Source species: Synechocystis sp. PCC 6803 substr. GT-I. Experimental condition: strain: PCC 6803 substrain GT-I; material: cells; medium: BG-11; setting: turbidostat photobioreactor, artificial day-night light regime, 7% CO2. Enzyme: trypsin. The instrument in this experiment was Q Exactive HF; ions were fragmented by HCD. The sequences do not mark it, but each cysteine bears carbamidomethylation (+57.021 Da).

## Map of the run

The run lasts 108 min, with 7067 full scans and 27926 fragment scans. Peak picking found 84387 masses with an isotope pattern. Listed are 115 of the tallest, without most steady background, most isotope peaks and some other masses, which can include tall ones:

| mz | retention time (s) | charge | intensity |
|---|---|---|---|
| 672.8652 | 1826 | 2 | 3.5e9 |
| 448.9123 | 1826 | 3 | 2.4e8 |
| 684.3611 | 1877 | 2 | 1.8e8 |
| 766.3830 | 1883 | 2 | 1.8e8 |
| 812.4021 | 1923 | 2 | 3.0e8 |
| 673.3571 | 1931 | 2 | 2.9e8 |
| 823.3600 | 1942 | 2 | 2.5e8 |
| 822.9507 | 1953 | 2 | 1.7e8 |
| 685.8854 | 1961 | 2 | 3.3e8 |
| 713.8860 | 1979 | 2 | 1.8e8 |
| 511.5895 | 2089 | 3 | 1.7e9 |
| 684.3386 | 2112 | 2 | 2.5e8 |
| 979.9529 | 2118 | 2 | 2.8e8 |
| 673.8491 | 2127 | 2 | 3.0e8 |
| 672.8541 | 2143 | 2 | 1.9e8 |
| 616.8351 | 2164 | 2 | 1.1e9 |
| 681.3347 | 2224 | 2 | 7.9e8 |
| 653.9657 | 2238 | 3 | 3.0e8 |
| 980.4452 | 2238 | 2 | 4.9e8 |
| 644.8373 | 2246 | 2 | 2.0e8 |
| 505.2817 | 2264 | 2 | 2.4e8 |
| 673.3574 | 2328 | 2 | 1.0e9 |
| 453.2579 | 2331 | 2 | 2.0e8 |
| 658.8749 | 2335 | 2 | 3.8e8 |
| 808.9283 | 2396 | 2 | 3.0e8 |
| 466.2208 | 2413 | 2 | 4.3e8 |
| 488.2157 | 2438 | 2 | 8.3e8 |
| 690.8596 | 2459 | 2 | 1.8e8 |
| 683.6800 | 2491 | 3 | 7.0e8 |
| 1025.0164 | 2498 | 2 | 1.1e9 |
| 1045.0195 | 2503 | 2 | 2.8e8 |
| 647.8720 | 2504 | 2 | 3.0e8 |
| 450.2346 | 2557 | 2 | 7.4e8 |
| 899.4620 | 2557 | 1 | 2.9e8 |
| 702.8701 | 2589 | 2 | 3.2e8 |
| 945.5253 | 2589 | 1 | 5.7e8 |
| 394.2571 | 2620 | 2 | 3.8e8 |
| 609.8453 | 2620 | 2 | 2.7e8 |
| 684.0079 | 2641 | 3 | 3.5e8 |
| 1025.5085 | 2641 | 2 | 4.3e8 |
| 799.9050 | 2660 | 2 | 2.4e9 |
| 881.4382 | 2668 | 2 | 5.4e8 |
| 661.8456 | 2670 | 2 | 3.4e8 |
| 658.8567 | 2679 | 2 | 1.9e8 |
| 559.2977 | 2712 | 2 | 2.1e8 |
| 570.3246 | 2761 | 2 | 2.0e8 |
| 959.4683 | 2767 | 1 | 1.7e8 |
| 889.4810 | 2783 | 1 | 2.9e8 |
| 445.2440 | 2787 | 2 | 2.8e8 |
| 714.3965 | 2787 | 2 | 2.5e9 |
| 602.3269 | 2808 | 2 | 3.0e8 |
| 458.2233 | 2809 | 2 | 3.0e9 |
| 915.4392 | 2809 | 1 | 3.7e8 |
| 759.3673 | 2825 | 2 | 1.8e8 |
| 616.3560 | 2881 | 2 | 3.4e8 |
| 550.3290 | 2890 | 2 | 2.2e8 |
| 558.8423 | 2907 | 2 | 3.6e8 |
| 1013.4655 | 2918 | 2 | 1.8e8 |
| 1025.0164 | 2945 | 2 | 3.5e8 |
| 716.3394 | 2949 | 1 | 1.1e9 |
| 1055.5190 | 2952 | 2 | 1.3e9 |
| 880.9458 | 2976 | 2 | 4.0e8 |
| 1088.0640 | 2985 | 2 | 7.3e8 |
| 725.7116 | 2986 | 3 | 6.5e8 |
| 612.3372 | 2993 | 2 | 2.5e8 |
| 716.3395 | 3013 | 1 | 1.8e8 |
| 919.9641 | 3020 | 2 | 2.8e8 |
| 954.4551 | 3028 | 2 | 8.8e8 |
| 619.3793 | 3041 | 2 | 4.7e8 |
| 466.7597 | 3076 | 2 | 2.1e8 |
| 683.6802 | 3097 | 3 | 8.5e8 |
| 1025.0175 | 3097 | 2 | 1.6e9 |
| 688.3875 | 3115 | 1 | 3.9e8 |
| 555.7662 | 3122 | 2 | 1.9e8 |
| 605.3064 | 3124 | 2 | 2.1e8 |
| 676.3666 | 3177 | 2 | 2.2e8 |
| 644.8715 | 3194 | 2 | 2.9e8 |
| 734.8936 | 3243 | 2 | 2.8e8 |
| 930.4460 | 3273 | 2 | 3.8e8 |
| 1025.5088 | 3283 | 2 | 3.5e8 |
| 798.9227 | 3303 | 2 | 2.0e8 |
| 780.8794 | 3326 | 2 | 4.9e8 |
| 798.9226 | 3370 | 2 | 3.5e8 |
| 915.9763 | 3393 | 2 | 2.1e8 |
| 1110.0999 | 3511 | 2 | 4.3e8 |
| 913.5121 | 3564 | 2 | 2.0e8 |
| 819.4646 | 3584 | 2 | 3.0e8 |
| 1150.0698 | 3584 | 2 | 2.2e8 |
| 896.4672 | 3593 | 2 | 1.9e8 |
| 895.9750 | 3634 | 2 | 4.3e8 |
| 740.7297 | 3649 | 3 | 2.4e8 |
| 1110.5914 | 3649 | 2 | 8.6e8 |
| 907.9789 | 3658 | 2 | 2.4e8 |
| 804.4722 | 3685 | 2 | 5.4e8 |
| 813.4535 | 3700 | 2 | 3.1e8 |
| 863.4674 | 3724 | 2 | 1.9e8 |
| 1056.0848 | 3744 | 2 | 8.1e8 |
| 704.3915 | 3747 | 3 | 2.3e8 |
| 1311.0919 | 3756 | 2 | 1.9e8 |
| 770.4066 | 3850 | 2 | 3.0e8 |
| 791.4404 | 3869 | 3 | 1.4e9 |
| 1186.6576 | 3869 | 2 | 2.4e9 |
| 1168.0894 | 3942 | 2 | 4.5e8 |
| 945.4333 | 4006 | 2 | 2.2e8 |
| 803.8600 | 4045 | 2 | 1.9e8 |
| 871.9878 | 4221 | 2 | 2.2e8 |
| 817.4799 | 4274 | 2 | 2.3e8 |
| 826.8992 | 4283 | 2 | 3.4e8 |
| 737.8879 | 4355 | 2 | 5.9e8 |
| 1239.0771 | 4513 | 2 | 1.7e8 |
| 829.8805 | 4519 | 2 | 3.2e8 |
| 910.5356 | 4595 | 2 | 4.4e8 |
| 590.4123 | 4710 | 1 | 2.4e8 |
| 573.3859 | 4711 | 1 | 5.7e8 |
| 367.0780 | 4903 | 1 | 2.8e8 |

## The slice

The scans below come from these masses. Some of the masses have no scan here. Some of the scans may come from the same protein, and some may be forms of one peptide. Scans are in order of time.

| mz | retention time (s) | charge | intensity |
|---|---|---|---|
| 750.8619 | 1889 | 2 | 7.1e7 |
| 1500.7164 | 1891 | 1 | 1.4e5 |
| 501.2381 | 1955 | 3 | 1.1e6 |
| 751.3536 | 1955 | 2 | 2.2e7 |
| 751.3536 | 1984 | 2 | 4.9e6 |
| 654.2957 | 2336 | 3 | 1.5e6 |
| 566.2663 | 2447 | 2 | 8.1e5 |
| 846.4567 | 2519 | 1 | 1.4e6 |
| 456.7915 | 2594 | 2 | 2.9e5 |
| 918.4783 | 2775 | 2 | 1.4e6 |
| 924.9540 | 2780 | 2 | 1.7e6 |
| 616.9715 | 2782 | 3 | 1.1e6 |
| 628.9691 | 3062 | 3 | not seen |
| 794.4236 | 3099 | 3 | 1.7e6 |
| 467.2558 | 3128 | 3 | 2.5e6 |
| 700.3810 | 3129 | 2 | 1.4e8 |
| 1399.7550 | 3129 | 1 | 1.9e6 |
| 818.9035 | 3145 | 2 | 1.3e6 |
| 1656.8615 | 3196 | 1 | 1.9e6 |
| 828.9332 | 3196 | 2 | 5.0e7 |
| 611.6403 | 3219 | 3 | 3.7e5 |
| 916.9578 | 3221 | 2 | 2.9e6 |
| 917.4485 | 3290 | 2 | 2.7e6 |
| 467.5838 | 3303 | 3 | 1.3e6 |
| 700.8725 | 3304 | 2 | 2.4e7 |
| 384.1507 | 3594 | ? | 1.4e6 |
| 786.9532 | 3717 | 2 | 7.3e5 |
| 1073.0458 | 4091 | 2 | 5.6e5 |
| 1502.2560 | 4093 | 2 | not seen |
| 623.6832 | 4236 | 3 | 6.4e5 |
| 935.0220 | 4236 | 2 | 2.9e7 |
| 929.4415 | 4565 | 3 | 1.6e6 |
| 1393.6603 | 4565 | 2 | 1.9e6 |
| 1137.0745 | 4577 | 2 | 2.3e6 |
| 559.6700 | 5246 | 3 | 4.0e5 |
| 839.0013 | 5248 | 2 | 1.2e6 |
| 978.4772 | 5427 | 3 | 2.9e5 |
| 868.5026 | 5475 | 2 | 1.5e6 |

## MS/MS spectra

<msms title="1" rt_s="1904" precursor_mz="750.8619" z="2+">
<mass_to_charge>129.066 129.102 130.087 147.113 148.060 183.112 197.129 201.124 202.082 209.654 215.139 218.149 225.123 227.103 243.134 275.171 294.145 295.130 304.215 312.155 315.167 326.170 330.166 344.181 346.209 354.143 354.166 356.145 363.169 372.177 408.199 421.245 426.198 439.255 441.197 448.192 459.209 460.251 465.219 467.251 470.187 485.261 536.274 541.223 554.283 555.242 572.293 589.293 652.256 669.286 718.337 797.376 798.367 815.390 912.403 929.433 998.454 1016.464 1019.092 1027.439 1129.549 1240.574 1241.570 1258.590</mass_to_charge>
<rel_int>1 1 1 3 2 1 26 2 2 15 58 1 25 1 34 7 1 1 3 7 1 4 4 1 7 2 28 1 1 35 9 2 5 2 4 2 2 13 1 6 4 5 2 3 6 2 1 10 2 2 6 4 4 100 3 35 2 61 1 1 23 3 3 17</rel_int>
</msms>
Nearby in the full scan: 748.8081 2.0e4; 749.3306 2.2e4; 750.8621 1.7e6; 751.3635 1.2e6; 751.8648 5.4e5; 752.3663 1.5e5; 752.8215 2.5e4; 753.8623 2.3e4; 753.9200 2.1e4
Fragment matches: 129.066 (int. AG); 129.102 (y1-H2O); 130.087 (y1-NH3); 147.113 (y1); 201.124 (y2-NH3); 202.082 (int. SN); 215.139 (a2); 218.149 (y2); 225.123 (b2-H2O); 227.103 (int. PE); 243.134 (b2); 275.171 (y3); 312.155 (int. ELS-H2O); 315.167 (int. LSN); 330.166 (int. ELS); 344.181 (a3); 346.209 (y4); 354.166 (b3-H2O); 356.145 (int. PEE); 372.177 (b3); 408.199 (y8^2+); 460.251 (y5); 465.219 (y9^2+); 467.251 (b4-H2O); 470.187 (int. NPEE); 485.261 (b4); 541.223 (int. PEENA); 554.283 (b5-H2O); 572.293 (b5); 589.293 (y6); 718.337 (y7); 797.376 (y8-H2O); 798.367 (y8-NH3); 815.390 (y8); 912.403 (y9-NH3); 929.433 (y9); 998.454 (y10-H2O); 1016.464 (y10); 1129.549 (y11); 1240.574 (y12-H2O); 1241.570 (y12-NH3); 1258.590 (y12)
Sequence: EIELSNPEENAGAK
Conf.: confident, 99%
Also possible: none

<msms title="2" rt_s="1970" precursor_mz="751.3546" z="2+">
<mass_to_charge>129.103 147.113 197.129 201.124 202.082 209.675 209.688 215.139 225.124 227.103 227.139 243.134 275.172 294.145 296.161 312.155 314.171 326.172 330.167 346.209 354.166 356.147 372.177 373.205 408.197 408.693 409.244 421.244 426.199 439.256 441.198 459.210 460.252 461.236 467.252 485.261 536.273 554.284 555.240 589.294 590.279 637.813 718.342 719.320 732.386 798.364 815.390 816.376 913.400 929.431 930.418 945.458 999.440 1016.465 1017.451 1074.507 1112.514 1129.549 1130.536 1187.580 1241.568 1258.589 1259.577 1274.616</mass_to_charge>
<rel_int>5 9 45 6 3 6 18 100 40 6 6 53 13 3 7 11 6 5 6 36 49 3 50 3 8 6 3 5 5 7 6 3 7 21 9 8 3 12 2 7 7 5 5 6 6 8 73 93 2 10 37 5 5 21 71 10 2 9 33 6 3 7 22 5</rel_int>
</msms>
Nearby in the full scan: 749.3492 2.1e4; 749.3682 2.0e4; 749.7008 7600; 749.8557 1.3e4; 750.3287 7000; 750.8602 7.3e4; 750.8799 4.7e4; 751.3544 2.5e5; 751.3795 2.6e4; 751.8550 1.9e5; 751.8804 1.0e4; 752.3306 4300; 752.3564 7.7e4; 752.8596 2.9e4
Relative to scan 1, the neutral mass is about 0.99 Da heavier. The peaks in common include scan 1's b2, b3, b4, y1, y3 and y4. Moved by the same mass, divided by the ion's charge: scan 1's y5 to 461.236, y6 to 590.279, y7 to 719.320, y8 to 816.376, y8^2+ to 408.693.
Fragment matches: 129.103 (y1-H2O); 147.113 (y1); 201.124 (y2-NH3); 202.082 (int. SN); 215.139 (a2); 225.124 (b2-H2O); 227.103 (int. PE); 243.134 (b2); 275.172 (y3); 312.155 (int. ELS-H2O); 330.167 (int. ELS); 346.209 (y4); 354.166 (b3-H2O); 356.147 (int. PEE); 372.177 (b3); 408.693 (y8^2+); 461.236 (y5); 467.252 (b4-H2O); 485.261 (b4); 554.284 (b5-H2O); 590.279 (y6); 719.320 (y7); 798.364 (y8-H2O); 816.376 (y8); 930.418 (y9); 999.440 (y10-H2O); 1017.451 (y10); 1112.514 (y11-H2O); 1130.536 (y11); 1241.568 (y12-H2O); 1259.577 (y12)
Sequence: EIELSNPEEN[Deamidated]AGAK
Conf.: probable, 95%
Also possible: none

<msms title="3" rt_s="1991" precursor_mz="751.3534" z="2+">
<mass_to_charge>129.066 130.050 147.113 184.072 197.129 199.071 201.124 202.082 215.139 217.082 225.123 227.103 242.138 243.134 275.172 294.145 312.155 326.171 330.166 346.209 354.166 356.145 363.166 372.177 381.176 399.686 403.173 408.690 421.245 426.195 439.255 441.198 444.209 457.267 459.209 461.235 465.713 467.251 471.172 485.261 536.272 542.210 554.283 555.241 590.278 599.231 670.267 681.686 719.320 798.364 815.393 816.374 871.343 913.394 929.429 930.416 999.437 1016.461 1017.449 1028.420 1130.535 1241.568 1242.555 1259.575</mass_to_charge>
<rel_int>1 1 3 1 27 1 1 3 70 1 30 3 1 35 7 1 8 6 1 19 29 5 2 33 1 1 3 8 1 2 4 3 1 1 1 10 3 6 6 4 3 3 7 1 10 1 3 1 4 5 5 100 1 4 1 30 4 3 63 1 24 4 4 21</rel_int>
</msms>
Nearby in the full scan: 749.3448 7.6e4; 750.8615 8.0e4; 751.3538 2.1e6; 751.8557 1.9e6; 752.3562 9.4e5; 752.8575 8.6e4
The same precursor as scan 2 and at about the same time. The peaks in common include scan 2's y6, y7, y8, y8^2+, y9, y10, y11 and y12.
Fragment matches: 129.066 (int. AG); 147.113 (y1); 184.072 (int. SN-H2O); 201.124 (y2-NH3); 202.082 (int. SN); 215.139 (a2); 225.123 (b2-H2O); 227.103 (int. PE); 243.134 (b2); 275.172 (y3); 312.155 (int. ELS-H2O); 330.166 (int. ELS); 346.209 (y4); 354.166 (b3-H2O); 356.145 (int. PEE); 372.177 (b3); 399.686 (y8-H2O^2+); 408.690 (y8^2+); 444.209 (y5-NH3); 457.267 (a4); 461.235 (y5); 465.713 (y9^2+); 467.251 (b4-H2O); 471.172 (int. PEEN[Deamidated]); 485.261 (b4); 542.210 (int. PEEN[Deamidated]A); 554.283 (b5-H2O); 590.278 (y6); 599.231 (int. PEEN[Deamidated]AG); 719.320 (y7); 798.364 (y8-H2O); 816.374 (y8); 913.394 (y9-NH3); 930.416 (y9); 999.437 (y10-H2O); 1017.449 (y10); 1130.535 (y11); 1241.568 (y12-H2O); 1242.555 (y12-NH3); 1259.575 (y12)
Sequence: EIELSNPEEN[Deamidated]AGAK
Conf.: confident, 99%
Also possible: none

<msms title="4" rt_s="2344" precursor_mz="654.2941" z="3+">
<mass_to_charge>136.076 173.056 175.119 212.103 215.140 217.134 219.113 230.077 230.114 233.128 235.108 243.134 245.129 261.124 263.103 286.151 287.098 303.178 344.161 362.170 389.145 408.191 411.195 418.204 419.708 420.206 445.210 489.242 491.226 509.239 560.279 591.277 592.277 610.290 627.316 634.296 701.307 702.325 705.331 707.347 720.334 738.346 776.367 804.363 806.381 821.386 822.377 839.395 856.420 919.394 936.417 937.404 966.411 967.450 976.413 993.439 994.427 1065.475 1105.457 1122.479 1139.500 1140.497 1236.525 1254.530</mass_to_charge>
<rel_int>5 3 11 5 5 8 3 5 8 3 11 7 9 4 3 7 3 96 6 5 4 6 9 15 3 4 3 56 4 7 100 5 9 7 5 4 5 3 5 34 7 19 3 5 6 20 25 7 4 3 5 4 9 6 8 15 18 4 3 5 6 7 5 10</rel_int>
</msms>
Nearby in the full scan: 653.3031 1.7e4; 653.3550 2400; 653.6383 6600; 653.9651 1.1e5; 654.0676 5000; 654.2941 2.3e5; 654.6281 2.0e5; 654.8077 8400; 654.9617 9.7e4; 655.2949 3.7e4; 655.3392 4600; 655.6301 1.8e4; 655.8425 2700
Fragment matches: no ion series assigned
Sequence: unassigned

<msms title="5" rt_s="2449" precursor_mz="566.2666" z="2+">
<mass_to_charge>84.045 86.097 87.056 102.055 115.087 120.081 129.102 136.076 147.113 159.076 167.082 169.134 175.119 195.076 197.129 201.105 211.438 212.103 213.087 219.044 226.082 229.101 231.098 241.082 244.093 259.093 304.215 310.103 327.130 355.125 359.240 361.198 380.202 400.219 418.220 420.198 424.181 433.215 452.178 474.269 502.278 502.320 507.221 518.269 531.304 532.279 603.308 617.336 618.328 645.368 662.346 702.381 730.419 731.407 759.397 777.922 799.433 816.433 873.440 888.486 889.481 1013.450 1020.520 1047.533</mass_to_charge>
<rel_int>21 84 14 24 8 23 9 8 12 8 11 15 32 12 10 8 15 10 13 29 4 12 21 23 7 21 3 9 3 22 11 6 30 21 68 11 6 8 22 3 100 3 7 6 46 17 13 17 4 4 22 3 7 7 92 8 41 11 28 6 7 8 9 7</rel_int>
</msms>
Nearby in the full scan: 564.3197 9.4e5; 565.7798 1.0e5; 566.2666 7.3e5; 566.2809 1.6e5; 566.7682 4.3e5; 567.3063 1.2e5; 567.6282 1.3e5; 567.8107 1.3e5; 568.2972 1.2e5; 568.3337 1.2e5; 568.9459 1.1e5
Fragment matches: 84.045 (imm E-H2O); 86.097 (imm L/I); 87.056 (imm N); 102.055 (a1); 175.119 (y1); 201.105 (int. PM-CO); 212.103 (int. NP); 226.082 (int. EN-H2O); 229.101 (int. PM); 231.098 (a2); 241.082 (b2-H2O); 244.093 (int. EN); 259.093 (b2); 355.125 (b3-H2O); 361.198 (y2); 380.202 (y6^2+); 418.220 (y3); 452.178 (b4-H2O); 531.304 (y4); 662.346 (y5); 759.397 (y6); 873.440 (y7)
Sequence: EENPMIGWR
Conf.: confident, 99%
Also possible: none

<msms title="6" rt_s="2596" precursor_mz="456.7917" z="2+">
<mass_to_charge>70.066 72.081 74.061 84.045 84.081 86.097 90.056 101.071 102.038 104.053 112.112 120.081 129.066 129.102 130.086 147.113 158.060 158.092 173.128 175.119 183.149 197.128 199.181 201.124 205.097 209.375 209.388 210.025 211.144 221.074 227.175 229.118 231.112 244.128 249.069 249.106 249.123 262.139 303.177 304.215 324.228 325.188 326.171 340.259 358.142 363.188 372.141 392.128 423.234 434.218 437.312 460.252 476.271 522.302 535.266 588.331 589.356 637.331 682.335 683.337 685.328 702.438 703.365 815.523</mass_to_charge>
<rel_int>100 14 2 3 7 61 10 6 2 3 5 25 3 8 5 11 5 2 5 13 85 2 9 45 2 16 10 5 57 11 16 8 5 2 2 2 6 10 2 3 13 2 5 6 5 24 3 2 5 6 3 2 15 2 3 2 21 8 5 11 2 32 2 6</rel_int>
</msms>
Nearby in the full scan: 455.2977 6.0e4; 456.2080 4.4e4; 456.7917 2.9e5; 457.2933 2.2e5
Fragment matches: 70.066 (imm P); 74.061 (imm T); 84.081 (imm K-NH3); 86.097 (imm L/I); 129.102 (y1-H2O); 130.086 (y1-NH3); 147.113 (y1); 183.149 (a2); 199.181 (int. LI-CO); 211.144 (b2); 227.175 (int. LI); 244.128 (y2-H2O); 262.139 (y2); 324.228 (b3); 340.259 (int. LIL); 363.188 (y3); 437.312 (b4); 476.271 (y4); 589.356 (y5); 702.438 (y6); 815.523 (y7)
Sequence: PLILITDK
Conf.: confident, 99%
Also possible: none

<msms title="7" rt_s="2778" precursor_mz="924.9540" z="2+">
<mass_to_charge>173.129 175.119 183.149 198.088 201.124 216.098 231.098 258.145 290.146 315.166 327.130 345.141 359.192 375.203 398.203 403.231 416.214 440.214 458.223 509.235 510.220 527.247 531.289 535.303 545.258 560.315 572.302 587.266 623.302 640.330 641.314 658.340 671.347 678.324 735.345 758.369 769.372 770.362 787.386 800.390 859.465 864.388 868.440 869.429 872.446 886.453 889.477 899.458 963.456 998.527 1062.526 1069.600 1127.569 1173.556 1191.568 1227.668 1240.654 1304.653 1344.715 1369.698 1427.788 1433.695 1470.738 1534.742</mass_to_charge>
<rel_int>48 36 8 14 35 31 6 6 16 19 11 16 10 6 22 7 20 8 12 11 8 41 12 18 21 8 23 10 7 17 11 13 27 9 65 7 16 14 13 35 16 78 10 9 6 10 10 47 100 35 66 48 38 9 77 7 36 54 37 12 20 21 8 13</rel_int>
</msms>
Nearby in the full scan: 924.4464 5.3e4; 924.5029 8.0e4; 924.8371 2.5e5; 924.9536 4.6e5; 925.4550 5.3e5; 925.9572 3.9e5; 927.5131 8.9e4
Fragment matches: 173.129 (a2); 175.119 (y1); 198.088 (int. NT-H2O); 201.124 (b2); 216.098 (int. NT); 231.098 (int. TE); 290.146 (y2); 315.166 (b3); 327.130 (int. NTE-H2O); 345.141 (int. NTE); 398.203 (b4-H2O); 403.231 (y3); 416.214 (b4); 458.223 (int. LNTE); 527.247 (b5-H2O); 531.289 (y4); 545.258 (b5); 640.330 (b6-H2O); 641.314 (b6-NH3); 658.340 (b6); 671.347 (y6-CH4SO); 678.324 (y5); 735.345 (y6); 769.372 (b7-H2O); 770.362 (b7-NH3); 787.386 (b7); 800.390 (y7-CH4SO); 864.388 (y7); 868.440 (b8-H2O); 869.429 (b8-NH3); 886.453 (b8); 899.458 (y8-CH4SO); 963.456 (y8); 998.527 (y9-CH4SO); 1062.526 (y9); 1127.569 (y10-CH4SO); 1173.556 (y10-H2O); 1191.568 (y10); 1240.654 (y11-CH4SO); 1304.653 (y11); 1369.698 (y12-CH4SO); 1433.695 (y12); 1470.738 (y13-CH4SO); 1534.742 (y13)
Sequence: SLNTELEVVEGM[Oxidation]QIDR
Conf.: confident, 99%
Also possible: none

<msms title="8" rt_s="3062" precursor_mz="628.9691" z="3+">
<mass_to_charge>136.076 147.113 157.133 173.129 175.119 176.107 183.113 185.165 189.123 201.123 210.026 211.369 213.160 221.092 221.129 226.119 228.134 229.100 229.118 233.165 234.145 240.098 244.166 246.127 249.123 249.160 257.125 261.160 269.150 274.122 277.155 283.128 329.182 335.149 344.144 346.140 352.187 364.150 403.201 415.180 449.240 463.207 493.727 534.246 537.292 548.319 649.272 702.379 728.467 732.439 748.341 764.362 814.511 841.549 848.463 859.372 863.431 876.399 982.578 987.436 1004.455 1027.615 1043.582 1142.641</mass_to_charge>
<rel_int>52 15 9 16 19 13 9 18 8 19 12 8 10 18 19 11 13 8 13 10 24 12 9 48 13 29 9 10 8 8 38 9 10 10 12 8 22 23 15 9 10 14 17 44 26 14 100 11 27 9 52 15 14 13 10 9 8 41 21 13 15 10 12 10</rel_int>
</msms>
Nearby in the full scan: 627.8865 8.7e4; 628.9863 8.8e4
Fragment matches: 175.119 (y1); 221.129 (a2); 249.123 (b2); 329.182 (int. TVQ); 335.149 (y2); 346.140 (b3-H2O); 364.150 (b3); 463.207 (y3); 493.727 (y8-H2O^2+); 534.246 (y4); 649.272 (y5); 748.341 (y6); 764.362 (b7-H2O); 859.372 (y7-NH3); 863.431 (b8-H2O); 876.399 (y7); 987.436 (y8-NH3); 1004.455 (y8)
Sequence: FTDLFGTVQQVDAQCR
Conf.: confident, 99%
Also possible: none

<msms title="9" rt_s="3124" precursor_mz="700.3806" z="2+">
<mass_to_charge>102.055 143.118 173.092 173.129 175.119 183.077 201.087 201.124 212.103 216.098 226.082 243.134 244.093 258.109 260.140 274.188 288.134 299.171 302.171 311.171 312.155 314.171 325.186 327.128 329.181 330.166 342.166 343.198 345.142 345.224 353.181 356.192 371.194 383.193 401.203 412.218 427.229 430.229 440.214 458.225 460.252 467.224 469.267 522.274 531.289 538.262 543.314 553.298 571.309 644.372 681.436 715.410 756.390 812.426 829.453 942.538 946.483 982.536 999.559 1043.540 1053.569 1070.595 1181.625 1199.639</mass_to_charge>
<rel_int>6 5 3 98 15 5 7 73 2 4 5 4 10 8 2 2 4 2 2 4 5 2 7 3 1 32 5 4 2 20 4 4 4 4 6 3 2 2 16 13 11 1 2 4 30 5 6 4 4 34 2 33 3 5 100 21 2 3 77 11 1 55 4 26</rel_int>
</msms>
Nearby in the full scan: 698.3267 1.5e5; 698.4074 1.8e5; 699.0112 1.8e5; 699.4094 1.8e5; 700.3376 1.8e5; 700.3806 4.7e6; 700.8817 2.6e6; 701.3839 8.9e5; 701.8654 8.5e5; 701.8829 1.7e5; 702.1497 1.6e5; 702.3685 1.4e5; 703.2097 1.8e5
Fragment matches: 102.055 (imm E); 173.092 (int. EA-CO); 173.129 (a2); 175.119 (y1); 183.077 (int. EA-H2O); 201.087 (int. EA); 201.124 (b2); 243.134 (int. LE); 258.109 (int. EAG); 274.188 (y2); 299.171 (int. INA); 302.171 (a3); 312.155 (b3-H2O); 314.171 (int. LEA); 330.166 (b3); 345.224 (y3); 356.192 (int. AGIN); 371.194 (int. LEAG); 383.193 (b4-H2O); 401.203 (b4); 430.229 (a5); 440.214 (b5-H2O); 458.225 (b5); 460.252 (y4); 531.289 (y5); 543.314 (a6); 553.298 (b6-H2O); 571.309 (b6); 644.372 (y6); 715.410 (y7); 756.390 (b8); 812.426 (y8-NH3); 829.453 (y8); 942.538 (y9); 982.536 (y10-NH3); 999.559 (y10); 1053.569 (y11-NH3); 1070.595 (y11); 1181.625 (y12-H2O); 1199.639 (y12)
Sequence: SLEAGINALADAVR
Conf.: confident, 99%
Also possible: none

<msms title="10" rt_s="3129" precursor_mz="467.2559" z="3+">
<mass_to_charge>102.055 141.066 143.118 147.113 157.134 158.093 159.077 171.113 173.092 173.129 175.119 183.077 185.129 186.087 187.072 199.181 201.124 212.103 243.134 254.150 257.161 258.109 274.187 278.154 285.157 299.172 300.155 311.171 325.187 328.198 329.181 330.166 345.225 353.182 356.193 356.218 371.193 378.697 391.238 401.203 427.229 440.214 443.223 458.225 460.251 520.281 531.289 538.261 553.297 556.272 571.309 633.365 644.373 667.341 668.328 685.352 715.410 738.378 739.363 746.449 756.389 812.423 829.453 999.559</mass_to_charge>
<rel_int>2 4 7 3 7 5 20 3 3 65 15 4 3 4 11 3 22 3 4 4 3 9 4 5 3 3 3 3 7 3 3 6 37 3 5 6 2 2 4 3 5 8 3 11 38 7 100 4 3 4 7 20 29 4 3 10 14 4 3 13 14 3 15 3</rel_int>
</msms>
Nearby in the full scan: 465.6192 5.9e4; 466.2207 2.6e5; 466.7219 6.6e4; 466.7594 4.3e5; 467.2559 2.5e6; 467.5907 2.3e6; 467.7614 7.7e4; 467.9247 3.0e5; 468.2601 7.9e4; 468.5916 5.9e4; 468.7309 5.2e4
Same neutral mass as scan 9, in a different charge state and at about the same time. Recurring here: scan 9's y2, y3, y4, y5, y6, y7, y8 and y10.
Fragment matches: 102.055 (imm E); 143.118 (int. GI-CO); 157.134 (int. AL-CO); 158.093 (y1-NH3); 171.113 (int. GI); 173.129 (a2); 175.119 (y1); 185.129 (int. AL); 186.087 (int. NA); 201.124 (b2); 243.134 (int. LE); 257.161 (y2-NH3); 258.109 (int. EAG); 274.187 (y2); 285.157 (int. GIN); 299.172 (int. INA); 328.198 (y3-NH3); 330.166 (b3); 345.225 (y3); 356.193 (int. AGIN); 371.193 (int. LEAG); 401.203 (b4); 440.214 (b5-H2O); 443.223 (y4-NH3); 458.225 (b5); 460.251 (y4); 531.289 (y5); 553.297 (b6-H2O); 571.309 (b6); 644.373 (y6); 667.341 (b7-H2O); 668.328 (b7-NH3); 685.352 (b7); 715.410 (y7); 738.378 (b8-H2O); 739.363 (b8-NH3); 756.389 (b8); 812.423 (y8-NH3); 829.453 (y8); 999.559 (y10)
Sequence: SLEAGINALADAVR
Conf.: confident, 99%
Also possible: none
Apparently also in the isolation window: DAILELMK, charge 2, m/z 466.76; its peaks: 147.113 (y1); 187.072 (b2); 278.154 (y2); 300.155 (b3); 391.238 (y3); 520.281 (y4); 633.365 (y5); 746.449 (y6)

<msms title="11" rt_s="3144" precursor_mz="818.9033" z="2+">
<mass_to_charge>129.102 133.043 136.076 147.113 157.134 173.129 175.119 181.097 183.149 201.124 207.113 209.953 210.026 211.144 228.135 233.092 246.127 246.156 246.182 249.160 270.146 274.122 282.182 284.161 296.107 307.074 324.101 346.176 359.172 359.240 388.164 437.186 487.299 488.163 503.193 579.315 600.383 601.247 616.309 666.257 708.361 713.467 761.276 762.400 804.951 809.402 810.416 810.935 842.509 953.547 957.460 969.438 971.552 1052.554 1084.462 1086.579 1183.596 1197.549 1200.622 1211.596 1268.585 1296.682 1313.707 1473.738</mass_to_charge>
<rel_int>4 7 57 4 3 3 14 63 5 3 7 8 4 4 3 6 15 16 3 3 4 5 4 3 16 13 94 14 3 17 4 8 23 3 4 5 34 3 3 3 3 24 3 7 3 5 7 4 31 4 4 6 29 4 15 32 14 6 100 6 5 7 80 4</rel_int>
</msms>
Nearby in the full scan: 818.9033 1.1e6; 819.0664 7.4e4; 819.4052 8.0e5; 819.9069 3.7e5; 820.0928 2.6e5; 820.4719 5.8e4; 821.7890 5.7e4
Fragment matches: 133.043 (imm C(cam)); 136.076 (imm Y); 175.119 (y1); 228.135 (int. IN); 246.127 (int. CI-CO); 246.156 (y2); 274.122 (int. CI); 296.107 (a2); 324.101 (b2); 359.240 (y3); 388.164 (int. CIN); 437.186 (b3); 487.299 (y4); 488.163 (int. NDEE); 503.193 (int. CIND); 600.383 (y5); 666.257 (b5); 713.467 (y6); 842.509 (y7); 953.547 (y8-H2O); 971.552 (y8); 1086.579 (y9); 1183.596 (y10-NH3); 1200.622 (y10); 1296.682 (y11-NH3); 1313.707 (y11); 1473.738 (y12)
Sequence: YCINDEEILQLAR
Conf.: confident, 99%
Also possible: none

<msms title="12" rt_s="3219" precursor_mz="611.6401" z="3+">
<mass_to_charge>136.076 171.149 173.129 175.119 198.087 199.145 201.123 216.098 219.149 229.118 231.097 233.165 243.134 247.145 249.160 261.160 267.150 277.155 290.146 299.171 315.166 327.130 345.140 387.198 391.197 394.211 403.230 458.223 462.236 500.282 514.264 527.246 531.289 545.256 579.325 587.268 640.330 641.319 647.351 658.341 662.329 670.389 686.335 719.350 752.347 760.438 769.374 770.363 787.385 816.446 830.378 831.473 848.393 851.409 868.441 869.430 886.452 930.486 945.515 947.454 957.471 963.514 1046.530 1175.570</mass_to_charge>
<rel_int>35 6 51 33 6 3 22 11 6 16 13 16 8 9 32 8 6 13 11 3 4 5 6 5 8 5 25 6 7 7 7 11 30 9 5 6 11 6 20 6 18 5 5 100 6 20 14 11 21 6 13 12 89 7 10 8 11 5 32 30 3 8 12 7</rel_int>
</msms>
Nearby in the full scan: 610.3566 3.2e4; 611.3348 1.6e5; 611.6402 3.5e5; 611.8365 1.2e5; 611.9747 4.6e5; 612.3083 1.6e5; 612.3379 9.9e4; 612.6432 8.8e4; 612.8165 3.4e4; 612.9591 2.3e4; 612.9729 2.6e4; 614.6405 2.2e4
Against scan 7, this peptide measures about 15.99 Da lighter. Shared peaks include scan 7's b5, b6, b7, b8, y1, y2, y3 and y4. Moved by the same mass: scan 7's y5 to 662.329, y6 to 719.350, y7 to 848.393, y8 to 947.454, y9 to 1046.530.
Fragment matches: 171.149 (int. VV-CO); 173.129 (a2); 175.119 (y1); 198.087 (int. NT-H2O); 199.145 (int. VV); 201.123 (b2); 216.098 (int. NT); 229.118 (int. EV); 231.097 (int. TE); 243.134 (int. EL); 290.146 (y2); 315.166 (b3); 327.130 (int. NTE-H2O); 345.140 (int. NTE); 403.230 (y3); 458.223 (int. LNTE); 514.264 (y4-NH3); 527.246 (b5-H2O); 531.289 (y4); 545.256 (b5); 640.330 (b6-H2O); 641.319 (b6-NH3); 658.341 (b6); 662.329 (y5); 719.350 (y6); 769.374 (b7-H2O); 770.363 (b7-NH3); 787.385 (b7); 830.378 (y7-H2O); 848.393 (y7); 868.441 (b8-H2O); 869.430 (b8-NH3); 886.452 (b8); 947.454 (y8); 1046.530 (y9); 1175.570 (y10)
Sequence: SLNTELEVVEGMQIDR
Conf.: confident, 99%
Also possible: none

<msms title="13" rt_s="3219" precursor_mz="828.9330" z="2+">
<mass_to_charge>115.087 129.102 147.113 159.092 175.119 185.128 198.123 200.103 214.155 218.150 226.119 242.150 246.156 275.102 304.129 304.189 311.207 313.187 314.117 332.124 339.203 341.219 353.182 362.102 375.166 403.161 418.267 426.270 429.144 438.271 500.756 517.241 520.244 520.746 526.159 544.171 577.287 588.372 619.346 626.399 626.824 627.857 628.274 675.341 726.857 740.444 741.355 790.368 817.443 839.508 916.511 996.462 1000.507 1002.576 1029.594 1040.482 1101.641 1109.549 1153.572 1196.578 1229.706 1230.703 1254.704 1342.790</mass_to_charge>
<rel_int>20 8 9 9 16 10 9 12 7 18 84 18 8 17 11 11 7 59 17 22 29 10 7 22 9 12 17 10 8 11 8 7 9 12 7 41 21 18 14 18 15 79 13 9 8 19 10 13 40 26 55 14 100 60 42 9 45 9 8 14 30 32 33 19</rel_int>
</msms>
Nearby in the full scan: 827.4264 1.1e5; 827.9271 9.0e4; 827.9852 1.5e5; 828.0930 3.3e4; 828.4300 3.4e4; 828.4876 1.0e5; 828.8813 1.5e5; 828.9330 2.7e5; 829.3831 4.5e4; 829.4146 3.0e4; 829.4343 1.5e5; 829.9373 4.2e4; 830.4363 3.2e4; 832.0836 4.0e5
Fragment matches: 129.102 (y1-H2O); 147.113 (y1); 218.150 (y2); 226.119 (int. GAP); 275.102 (b2); 304.129 (a3); 314.117 (b3-H2O); 332.124 (b3); 339.203 (int. PQI); 341.219 (int. QIV); 375.166 (a4); 403.161 (b4); 418.267 (y4); 438.271 (int. PQIV); 588.372 (y6); 619.346 (y12-NH3^2+); 627.857 (y12^2+); 628.274 (b6); 741.355 (b7); 817.443 (y8); 916.511 (y9); 1029.594 (y10); 1254.704 (y12)
Sequence: [Gln->pyro-Glu]-QYGAPQIVNDGITVAK
Conf.: confident, 99%
Also possible: none

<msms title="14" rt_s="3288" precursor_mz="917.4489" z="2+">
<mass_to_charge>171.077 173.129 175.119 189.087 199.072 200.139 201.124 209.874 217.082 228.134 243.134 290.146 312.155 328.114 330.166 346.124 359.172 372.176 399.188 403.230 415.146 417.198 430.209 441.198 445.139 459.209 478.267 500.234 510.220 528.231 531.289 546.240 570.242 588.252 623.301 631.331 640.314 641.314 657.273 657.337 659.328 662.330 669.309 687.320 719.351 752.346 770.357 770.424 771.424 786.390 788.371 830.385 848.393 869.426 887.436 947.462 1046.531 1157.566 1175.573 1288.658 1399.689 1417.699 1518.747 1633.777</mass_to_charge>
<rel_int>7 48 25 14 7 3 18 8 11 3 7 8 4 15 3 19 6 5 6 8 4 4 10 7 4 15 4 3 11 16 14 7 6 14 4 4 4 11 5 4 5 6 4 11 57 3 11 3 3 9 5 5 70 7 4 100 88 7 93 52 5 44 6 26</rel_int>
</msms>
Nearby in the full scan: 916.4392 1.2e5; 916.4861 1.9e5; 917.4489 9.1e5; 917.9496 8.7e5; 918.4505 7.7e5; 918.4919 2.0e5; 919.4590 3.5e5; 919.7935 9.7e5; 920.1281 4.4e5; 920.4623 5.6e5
Relative to scan 12, the neutral mass is about 0.98 Da heavier. Shared peaks include that scan's y3, y4, y5, y6, y7, y8, y9 and y10. Shifted by that mass: scan 12's b5 to 546.240, b6 to 659.328, b7 to 788.371, b8 to 887.436.
Fragment matches: 173.129 (a2); 175.119 (y1); 189.087 (int. N[Deamidated]T-CO); 199.072 (int. N[Deamidated]T-H2O); 201.124 (b2); 217.082 (int. N[Deamidated]T); 243.134 (int. EL); 290.146 (y2); 312.155 (int. LN[Deamidated]T-H2O); 328.114 (int. N[Deamidated]TE-H2O); 330.166 (int. LN[Deamidated]T); 346.124 (int. N[Deamidated]TE); 372.176 (int. ELE); 399.188 (b4-H2O); 403.230 (y3); 417.198 (b4); 430.209 (int. GMQI); 459.209 (int. LN[Deamidated]TE); 528.231 (b5-H2O); 531.289 (y4); 546.240 (b5); 631.331 (a6); 641.314 (b6-H2O); 659.328 (b6); 662.330 (y5); 719.351 (y6); 770.357 (b7-H2O); 788.371 (b7); 830.385 (y7-H2O); 848.393 (y7); 869.426 (b8-H2O); 887.436 (b8); 947.462 (y8); 1046.531 (y9); 1157.566 (y10-H2O); 1175.573 (y10); 1288.658 (y11); 1399.689 (y12-H2O); 1417.699 (y12); 1518.747 (y13); 1633.777 (y14)
Sequence: SLN[Deamidated]TELEVVEGMQIDR
Conf.: confident, 99%
Also possible: none

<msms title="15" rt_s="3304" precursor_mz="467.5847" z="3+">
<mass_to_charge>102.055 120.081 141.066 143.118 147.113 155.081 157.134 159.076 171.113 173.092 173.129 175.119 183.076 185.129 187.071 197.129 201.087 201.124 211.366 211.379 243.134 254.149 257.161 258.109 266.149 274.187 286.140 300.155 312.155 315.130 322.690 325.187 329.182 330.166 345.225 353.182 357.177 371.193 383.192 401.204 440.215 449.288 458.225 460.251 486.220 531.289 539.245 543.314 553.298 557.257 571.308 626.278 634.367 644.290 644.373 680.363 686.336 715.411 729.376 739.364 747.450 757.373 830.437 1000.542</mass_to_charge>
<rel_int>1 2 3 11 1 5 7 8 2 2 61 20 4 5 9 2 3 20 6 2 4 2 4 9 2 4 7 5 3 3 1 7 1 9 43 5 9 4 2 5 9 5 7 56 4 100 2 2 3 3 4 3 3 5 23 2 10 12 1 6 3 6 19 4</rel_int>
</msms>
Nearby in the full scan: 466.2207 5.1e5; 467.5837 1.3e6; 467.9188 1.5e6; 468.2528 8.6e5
Relative to scan 9, the neutral mass is about 0.99 Da heavier. Recurring here: that scan's b6, y1, y2, y3, y4, y5, y6 and y7. Moved by the same mass: that scan's b8 to 757.373, y8 to 830.437, y10 to 1000.542.
Fragment matches: 102.055 (imm E); 143.118 (int. GI-CO); 157.134 (int. AL-CO); 159.076 (int. N[Deamidated]A-CO); 171.113 (int. GI); 173.092 (int. EA-CO); 173.129 (a2); 175.119 (y1); 183.076 (int. EA-H2O); 185.129 (int. AL); 187.071 (int. N[Deamidated]A); 201.087 (int. EA); 201.124 (b2); 243.134 (int. LE); 257.161 (y2-NH3); 258.109 (int. EAG); 266.149 (y5^2+); 274.187 (y2); 286.140 (int. GIN[Deamidated]); 300.155 (int. IN[Deamidated]A); 312.155 (b3-H2O); 322.690 (y6^2+); 330.166 (b3); 345.225 (y3); 357.177 (int. AGIN[Deamidated]); 371.193 (int. LEAG); 383.192 (b4-H2O); 401.204 (b4); 440.215 (b5-H2O); 458.225 (b5); 460.251 (y4); 531.289 (y5); 543.314 (a6); 553.298 (b6-H2O); 571.308 (b6); 644.373 (y6); 686.336 (b7); 715.411 (y7); 729.376 (a8); 739.364 (b8-H2O); 757.373 (b8); 830.437 (y8); 1000.542 (y10)
Sequence: SLEAGIN[Deamidated]ALADAVR
Conf.: confident, 99%
Also possible: none

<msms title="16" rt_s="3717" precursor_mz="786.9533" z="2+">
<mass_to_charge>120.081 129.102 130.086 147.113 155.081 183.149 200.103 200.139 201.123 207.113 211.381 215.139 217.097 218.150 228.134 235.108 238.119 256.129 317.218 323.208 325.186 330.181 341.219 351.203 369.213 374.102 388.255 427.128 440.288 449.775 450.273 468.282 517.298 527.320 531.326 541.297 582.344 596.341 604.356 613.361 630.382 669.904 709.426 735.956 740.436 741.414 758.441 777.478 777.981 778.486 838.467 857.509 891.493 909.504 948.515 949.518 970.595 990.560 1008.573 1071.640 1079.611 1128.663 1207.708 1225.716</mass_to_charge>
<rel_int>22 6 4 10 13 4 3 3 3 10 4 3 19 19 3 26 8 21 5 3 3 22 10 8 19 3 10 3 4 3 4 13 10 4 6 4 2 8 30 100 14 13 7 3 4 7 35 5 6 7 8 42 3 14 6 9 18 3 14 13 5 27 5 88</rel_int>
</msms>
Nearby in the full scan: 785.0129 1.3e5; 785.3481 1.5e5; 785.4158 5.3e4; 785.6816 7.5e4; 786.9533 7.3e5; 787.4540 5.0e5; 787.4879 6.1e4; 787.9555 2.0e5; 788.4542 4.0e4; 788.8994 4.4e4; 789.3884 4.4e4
Fragment matches: 120.081 (imm F); 129.102 (y1-H2O); 130.086 (y1-NH3); 147.113 (y1); 155.081 (int. PG); 200.139 (y2-H2O); 201.123 (y2-NH3); 207.113 (a2); 215.139 (int. TL); 217.097 (b2-H2O); 218.150 (y2); 228.134 (int. VQ); 235.108 (b2); 238.119 (int. PGT-H2O); 256.129 (int. PGT); 317.218 (y3); 330.181 (b3-H2O); 341.219 (int. LVQ); 369.213 (int. LPGT); 388.255 (y4); 468.282 (int. PGTLV); 517.298 (y5); 527.320 (y10-H2O^2+); 596.341 (int. PGTLVQ); 604.356 (y12-H2O^2+); 613.361 (y12^2+); 630.382 (y6); 669.904 (y13^2+); 740.436 (y7-H2O); 741.414 (y7-NH3); 758.441 (y7); 857.509 (y8); 970.595 (y9); 1071.640 (y10); 1128.663 (y11); 1207.708 (y12-H2O); 1225.716 (y12)
Sequence: FSLPGTLVQLEAVAK
Conf.: confident, 99%
Also possible: none

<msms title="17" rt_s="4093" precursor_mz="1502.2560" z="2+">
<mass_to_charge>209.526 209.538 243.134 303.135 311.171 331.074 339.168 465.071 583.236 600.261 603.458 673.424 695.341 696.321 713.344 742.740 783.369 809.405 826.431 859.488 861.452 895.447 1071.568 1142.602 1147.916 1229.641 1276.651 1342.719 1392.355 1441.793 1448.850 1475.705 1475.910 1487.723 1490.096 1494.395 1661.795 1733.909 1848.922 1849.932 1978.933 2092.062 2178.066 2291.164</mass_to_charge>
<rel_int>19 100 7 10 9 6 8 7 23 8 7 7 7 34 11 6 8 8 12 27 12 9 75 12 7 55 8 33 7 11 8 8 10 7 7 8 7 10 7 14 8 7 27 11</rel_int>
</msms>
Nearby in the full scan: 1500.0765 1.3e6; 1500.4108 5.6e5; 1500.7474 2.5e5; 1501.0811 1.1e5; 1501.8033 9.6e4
Fragment matches: 243.134 (int. IE); 339.168 (b3-NH3); 583.236 (b5-NH3); 600.261 (b5); 673.424 (y7); 695.341 (b6-H2O); 696.321 (b6-NH3); 713.344 (b6); 809.405 (b7-NH3); 826.431 (b7); 859.488 (y9); 895.447 (b8-H2O); 1071.568 (y11); 1142.602 (y12); 1229.641 (y13); 1342.719 (y14); 1441.793 (y15); 1661.795 (b14); 1733.909 (y17); 1848.922 (y18); 1849.932 (y18 13C); 2178.066 (y21); 2291.164 (y22)
Sequence: QNIEDILSLEDYEVISAPDGETGLALAK
Conf.: probable, 90%
Also possible: none

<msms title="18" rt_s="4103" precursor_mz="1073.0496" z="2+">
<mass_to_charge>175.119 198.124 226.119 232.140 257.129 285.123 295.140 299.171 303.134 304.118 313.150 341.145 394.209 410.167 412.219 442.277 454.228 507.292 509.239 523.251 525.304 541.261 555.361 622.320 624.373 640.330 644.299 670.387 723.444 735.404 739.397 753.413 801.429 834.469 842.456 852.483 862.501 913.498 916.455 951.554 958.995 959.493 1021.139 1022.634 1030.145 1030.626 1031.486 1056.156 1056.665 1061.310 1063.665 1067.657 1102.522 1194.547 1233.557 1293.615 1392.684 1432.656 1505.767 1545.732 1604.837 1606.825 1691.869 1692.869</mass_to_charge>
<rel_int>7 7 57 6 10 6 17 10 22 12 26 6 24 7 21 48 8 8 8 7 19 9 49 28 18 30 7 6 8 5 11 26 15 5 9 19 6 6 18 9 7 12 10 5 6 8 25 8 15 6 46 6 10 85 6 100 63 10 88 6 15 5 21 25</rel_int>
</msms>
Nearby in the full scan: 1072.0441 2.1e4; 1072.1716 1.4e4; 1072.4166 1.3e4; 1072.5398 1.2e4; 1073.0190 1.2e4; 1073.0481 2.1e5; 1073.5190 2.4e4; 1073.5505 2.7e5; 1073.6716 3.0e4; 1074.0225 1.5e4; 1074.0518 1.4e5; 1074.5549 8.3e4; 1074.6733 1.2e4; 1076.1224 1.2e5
Fragment matches: 175.119 (y1); 198.124 (int. PQ-CO); 226.119 (int. PQ); 232.140 (y2); 295.140 (int. PQS-H2O); 313.150 (int. PQS); 341.145 (int. DPQ); 412.219 (int. PQSV); 442.277 (y4); 454.228 (b4); 523.251 (b5-H2O); 525.304 (int. PQSVL); 541.261 (b5); 555.361 (y5); 622.320 (b6-H2O); 624.373 (int. PQSVLV); 640.330 (b6); 670.387 (y6); 735.404 (b7-H2O); 753.413 (b7); 801.429 (y7); 834.469 (b8-H2O); 852.483 (b8); 916.455 (y8); 951.554 (b9); 958.995 (y17^2+); 959.493 (y17^2+ 13C); 1031.486 (y9); 1194.547 (y10); 1293.615 (y11); 1392.684 (y12); 1505.767 (y13); 1604.837 (y14); 1691.869 (y15); 1692.869 (y15 13C)
Sequence: LDPQSVLVVYDDMDLPLGR
Conf.: confident, 99%
Also possible: none

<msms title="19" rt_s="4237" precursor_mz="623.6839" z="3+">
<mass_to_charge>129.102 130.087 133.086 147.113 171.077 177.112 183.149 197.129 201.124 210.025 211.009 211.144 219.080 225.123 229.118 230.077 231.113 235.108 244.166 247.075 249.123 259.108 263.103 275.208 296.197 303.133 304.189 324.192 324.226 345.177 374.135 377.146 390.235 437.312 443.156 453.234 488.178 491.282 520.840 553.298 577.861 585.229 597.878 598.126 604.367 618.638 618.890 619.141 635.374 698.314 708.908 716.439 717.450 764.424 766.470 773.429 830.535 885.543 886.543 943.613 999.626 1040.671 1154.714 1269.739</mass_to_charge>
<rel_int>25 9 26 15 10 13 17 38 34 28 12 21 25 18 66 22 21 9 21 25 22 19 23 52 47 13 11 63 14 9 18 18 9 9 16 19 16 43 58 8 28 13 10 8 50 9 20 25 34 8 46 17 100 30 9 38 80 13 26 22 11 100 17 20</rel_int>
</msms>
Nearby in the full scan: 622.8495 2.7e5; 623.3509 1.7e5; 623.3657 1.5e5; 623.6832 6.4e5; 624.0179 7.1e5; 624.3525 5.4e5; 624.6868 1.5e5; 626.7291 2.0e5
Fragment matches: 129.102 (y1-H2O); 130.087 (y1-NH3); 147.113 (y1); 183.149 (int. PL-CO); 197.129 (a2); 201.124 (int. VE-CO); 211.144 (int. PL); 225.123 (b2); 229.118 (int. VE); 230.077 (int. DN); 235.108 (int. FD-CO); 263.103 (int. FD); 275.208 (y2); 296.197 (a3); 324.192 (b3); 324.226 (int. PLI); 345.177 (int. TDK); 377.146 (int. FDN); 390.235 (y3); 437.312 (int. PLIL); 453.234 (b4); 491.282 (y4); 520.840 (y9^2+); 577.861 (y10^2+); 604.367 (y5); 635.374 (y11^2+); 708.908 (y12^2+); 717.450 (y6); 764.424 (y13-H2O^2+); 773.429 (y13^2+); 830.535 (y7); 943.613 (y8); 1040.671 (y9); 1154.714 (y10); 1269.739 (y11)
Sequence: [Gln->pyro-Glu]-QLVEFDNPLILITDKK
Conf.: confident, 99%
Also possible: none

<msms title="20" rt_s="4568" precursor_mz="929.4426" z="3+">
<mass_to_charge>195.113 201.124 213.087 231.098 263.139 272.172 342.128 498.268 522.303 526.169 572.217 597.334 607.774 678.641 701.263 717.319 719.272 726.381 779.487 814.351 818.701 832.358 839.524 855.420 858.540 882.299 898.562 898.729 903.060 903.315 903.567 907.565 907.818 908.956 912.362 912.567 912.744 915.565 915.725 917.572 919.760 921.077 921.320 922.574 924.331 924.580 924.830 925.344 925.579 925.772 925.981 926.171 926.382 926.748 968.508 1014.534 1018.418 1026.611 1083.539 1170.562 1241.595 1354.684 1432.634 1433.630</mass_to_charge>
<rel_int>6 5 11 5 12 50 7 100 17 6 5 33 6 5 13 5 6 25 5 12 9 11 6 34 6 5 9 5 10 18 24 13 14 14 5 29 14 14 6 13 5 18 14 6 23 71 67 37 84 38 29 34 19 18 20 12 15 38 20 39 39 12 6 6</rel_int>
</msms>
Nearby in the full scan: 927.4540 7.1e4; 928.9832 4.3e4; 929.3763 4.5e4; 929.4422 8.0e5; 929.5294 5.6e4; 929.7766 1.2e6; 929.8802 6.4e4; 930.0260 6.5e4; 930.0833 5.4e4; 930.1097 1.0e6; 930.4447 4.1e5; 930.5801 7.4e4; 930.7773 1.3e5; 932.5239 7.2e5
Fragment matches: 213.087 (b2-H2O); 231.098 (b2); 272.172 (y2); 342.128 (b3-H2O); 498.268 (y4); 572.217 (b5-H2O); 597.334 (y5); 701.263 (b6-H2O); 719.272 (b6); 726.381 (y6); 814.351 (b7-H2O); 832.358 (b7); 855.420 (y7); 968.508 (y8); 1018.418 (b9); 1083.539 (y9); 1170.562 (y10); 1241.595 (y11); 1354.684 (y12); 1432.634 (b13); 1433.630 (b13 13C)
Sequence: ETETEEIGEITEAIASDLEEVPEPR
Conf.: confident, 99%
Also possible: none

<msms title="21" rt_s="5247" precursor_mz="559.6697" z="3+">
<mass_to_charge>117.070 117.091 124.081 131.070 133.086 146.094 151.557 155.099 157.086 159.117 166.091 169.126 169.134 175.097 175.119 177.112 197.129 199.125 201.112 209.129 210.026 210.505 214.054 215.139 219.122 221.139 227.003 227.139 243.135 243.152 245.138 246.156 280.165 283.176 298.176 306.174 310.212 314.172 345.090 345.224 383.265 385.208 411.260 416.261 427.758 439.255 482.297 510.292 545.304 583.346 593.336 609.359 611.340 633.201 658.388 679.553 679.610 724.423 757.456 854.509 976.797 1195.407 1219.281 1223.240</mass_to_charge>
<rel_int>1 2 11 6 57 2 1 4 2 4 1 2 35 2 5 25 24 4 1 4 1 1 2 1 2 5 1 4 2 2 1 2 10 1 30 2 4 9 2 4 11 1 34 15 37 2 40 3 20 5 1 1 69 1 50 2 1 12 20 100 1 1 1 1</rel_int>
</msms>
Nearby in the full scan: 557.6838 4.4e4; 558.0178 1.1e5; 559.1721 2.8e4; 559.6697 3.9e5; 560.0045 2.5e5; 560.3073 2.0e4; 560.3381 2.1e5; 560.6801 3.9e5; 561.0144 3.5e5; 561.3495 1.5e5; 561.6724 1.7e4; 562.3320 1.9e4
Fragment matches: 169.134 (int. VP-CO); 175.119 (y1); 197.129 (int. VP); 209.129 (b2-H2O); 215.139 (int. EL-CO); 227.139 (b2); 243.135 (int. EL); 246.156 (y2); 280.165 (b3-H2O); 298.176 (b3); 310.212 (int. LVP); 314.172 (int. IAE); 345.224 (y3); 383.265 (a4); 385.208 (int. AIAE); 411.260 (b4); 416.261 (y4); 427.758 (y8^2+); 439.255 (int. ELVP); 482.297 (b5); 510.292 (int. PVLEA); 545.304 (y5); 583.346 (a6); 609.359 (int. PVLEAV); 611.340 (b6); 658.388 (y6); 724.423 (b7); 757.456 (y7); 854.509 (y8)
Sequence: [Delta:H(2)C(2)]-ISAIAELVPVLEAVAR
Conf.: probable, 90%
Also possible: none

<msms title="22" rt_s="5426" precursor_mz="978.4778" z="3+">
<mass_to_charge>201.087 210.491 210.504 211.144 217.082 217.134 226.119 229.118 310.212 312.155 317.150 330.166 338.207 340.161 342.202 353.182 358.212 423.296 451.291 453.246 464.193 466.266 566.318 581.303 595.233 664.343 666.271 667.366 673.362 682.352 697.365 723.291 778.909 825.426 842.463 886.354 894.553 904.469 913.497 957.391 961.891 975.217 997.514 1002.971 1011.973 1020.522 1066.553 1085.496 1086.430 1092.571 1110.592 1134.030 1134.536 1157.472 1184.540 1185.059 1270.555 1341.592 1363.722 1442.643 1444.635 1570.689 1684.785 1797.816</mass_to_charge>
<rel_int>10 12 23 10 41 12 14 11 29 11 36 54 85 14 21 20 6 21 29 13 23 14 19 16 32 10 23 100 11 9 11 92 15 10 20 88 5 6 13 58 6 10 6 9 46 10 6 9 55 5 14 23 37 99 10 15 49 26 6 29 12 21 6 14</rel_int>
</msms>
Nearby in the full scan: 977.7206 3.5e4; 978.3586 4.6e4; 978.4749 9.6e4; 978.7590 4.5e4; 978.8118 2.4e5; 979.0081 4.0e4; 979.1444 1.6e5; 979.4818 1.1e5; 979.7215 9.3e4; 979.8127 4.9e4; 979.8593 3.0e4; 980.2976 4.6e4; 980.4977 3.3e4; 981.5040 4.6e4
Fragment matches: 201.087 (int. AE); 217.082 (int. DT); 226.119 (int. PQ); 229.118 (int. LD); 310.212 (a3); 312.155 (int. LDT-H2O); 330.166 (int. LDT); 338.207 (b3); 340.161 (int. PQN); 342.202 (int. ILD); 423.296 (a4); 451.291 (b4); 453.246 (int. PQNL); 464.193 (y3); 566.318 (b5); 581.303 (int. PQNLQ); 595.233 (y4); 666.271 (y5); 667.366 (b6); 682.352 (int. PQNLQT); 697.365 (int. PFPQNL); 723.291 (y6); 886.354 (y7); 957.391 (y8); 1002.971 (y18-H2O^2+); 1011.973 (y18^2+); 1086.430 (y9); 1134.030 (y20^2+); 1134.536 (y20^2+ 13C); 1157.472 (y10); 1270.555 (y11); 1341.592 (y12); 1363.722 (b12); 1442.643 (y13); 1570.689 (y14); 1797.816 (y16)
Sequence: [Gln->pyro-Glu]-QLILDTPFPQNLQTAIAEAYGAMCER
Conf.: confident, 99%
Also possible: none

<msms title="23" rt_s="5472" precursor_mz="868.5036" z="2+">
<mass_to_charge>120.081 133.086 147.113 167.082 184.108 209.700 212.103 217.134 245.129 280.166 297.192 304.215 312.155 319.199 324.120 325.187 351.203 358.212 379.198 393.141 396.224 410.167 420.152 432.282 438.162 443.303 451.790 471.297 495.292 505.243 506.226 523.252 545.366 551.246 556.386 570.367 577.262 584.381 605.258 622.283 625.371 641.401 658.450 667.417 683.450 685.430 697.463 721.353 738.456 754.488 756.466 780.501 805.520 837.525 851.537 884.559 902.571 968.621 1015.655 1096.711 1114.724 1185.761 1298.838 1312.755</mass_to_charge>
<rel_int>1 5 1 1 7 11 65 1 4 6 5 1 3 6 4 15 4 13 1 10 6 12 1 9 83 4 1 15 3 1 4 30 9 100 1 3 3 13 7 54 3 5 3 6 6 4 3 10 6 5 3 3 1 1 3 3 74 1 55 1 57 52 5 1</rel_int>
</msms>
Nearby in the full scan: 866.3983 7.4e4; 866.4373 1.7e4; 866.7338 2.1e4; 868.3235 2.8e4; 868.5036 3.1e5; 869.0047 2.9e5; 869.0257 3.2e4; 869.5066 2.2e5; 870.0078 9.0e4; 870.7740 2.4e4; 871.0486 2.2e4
Fragment matches: 120.081 (imm F); 147.113 (y1); 184.108 (int. PN-CO); 212.103 (int. PN); 217.134 (int. PF-CO); 245.129 (int. PF); 319.199 (y3); 324.120 (b3); 325.187 (int. PNL); 358.212 (int. IPF); 396.224 (int. PNLA); 410.167 (a4); 420.152 (b4-H2O); 432.282 (y4); 438.162 (b4); 451.790 (y8^2+); 471.297 (int. IPFI); 495.292 (int. PNLAV); 523.252 (a5); 545.366 (y5); 551.246 (b5); 584.381 (y11-H2O^2+); 605.258 (b6-NH3); 622.283 (b6); 658.450 (y6); 685.430 (int. PFILLT); 721.353 (b7); 805.520 (y7); 884.559 (y8-H2O); 902.571 (y8); 1015.655 (y9); 1096.711 (y10-H2O); 1114.724 (y10); 1185.761 (y11); 1298.838 (y12)
Sequence: [Gln->pyro-Glu]-QDPNLAVIPFILLTAK
Conf.: confident, 99%
Also possible: none

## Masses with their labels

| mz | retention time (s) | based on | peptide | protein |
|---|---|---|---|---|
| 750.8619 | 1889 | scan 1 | EIELSNPEENAGAK | groEL2 |
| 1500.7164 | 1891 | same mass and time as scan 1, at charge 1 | EIELSNPEENAGAK | groEL2 |
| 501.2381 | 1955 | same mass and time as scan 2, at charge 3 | EIELSNPEEN[Deamidated]AGAK | groEL2 |
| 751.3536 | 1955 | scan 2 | EIELSNPEEN[Deamidated]AGAK | groEL2 |
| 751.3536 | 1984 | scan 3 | EIELSNPEEN[Deamidated]AGAK | groEL2 |
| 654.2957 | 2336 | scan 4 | no label | - |
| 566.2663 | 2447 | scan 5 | EENPMIGWR | ppsA |
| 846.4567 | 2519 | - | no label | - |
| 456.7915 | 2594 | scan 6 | PLILITDK | groEL2 |
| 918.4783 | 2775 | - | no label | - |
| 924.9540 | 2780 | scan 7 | SLNTELEVVEGM[Oxidation]QIDR | groEL2 |
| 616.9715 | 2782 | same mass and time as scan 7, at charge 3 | SLNTELEVVEGM[Oxidation]QIDR | groEL2 |
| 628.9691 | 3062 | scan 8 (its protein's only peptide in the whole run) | FTDLFGTVQQVDAQCR | bvdR (rests on one peptide) |
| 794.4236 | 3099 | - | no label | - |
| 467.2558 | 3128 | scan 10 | SLEAGINALADAVR | groEL2 |
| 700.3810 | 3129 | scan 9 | SLEAGINALADAVR | groEL2 |
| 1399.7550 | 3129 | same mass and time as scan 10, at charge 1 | SLEAGINALADAVR | groEL2 |
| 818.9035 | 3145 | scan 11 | YCINDEEILQLAR | ppsA |
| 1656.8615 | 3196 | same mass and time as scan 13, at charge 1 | [Gln->pyro-Glu]-QYGAPQIVNDGITVAK | groEL2 |
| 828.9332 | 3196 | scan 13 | [Gln->pyro-Glu]-QYGAPQIVNDGITVAK | groEL2 |
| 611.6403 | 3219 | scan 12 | SLNTELEVVEGMQIDR | groEL2 |
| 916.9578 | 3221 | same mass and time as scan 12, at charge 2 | SLNTELEVVEGMQIDR | groEL2 |
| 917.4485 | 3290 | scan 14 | SLN[Deamidated]TELEVVEGMQIDR | groEL2 |
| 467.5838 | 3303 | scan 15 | SLEAGIN[Deamidated]ALADAVR | groEL2 |
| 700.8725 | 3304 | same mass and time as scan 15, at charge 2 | SLEAGIN[Deamidated]ALADAVR | groEL2 |
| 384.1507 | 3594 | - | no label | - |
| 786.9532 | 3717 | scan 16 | FSLPGTLVQLEAVAK | histidine kinase (P74288) |
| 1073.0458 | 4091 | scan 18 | LDPQSVLVVYDDMDLPLGR | pth |
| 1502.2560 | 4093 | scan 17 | QNIEDILSLEDYEVISAPDGETGLALAK | histidine kinase (P74288) |
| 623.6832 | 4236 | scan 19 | [Gln->pyro-Glu]-QLVEFDNPLILITDKK | groEL2 |
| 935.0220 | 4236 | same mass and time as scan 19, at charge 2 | [Gln->pyro-Glu]-QLVEFDNPLILITDKK | groEL2 |
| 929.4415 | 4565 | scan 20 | ETETEEIGEITEAIASDLEEVPEPR | Slr0962 protein (P72852) |
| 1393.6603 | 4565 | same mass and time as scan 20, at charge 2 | ETETEEIGEITEAIASDLEEVPEPR | Slr0962 protein (P72852) |
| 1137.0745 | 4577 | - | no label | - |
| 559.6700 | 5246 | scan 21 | [Delta:H(2)C(2)]-ISAIAELVPVLEAVAR | groEL2 |
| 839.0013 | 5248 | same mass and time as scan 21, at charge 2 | [Delta:H(2)C(2)]-ISAIAELVPVLEAVAR | groEL2 |
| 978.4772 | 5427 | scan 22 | [Gln->pyro-Glu]-QLILDTPFPQNLQTAIAEAYGAMCER | ppsA |
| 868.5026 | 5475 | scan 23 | [Gln->pyro-Glu]-QDPNLAVIPFILLTAK | histidine kinase (P74288) |

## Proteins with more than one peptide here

- Scans 1, 2, 3, 6, 7, 9, 10, 12, 13, 14, 15, 19 and 21: 7 peptides of Chaperonin GroEL 2 (groEL2, P22034). These scans cover residues 14-27, 42-71, 180-195 and 209-240 of its 552 residues.
- Scans 5, 11 and 22: 3 peptides of Phosphoenolpyruvate synthase (ppsA, Q55905). These scans cover residues 102-127, 305-317 and 623-631 of its 818 residues.
- Scans 16, 17 and 23: 3 peptides of histidine kinase (sll1555, P74288). These scans cover residues 15-42, 69-84 and 275-289 of its 368 residues.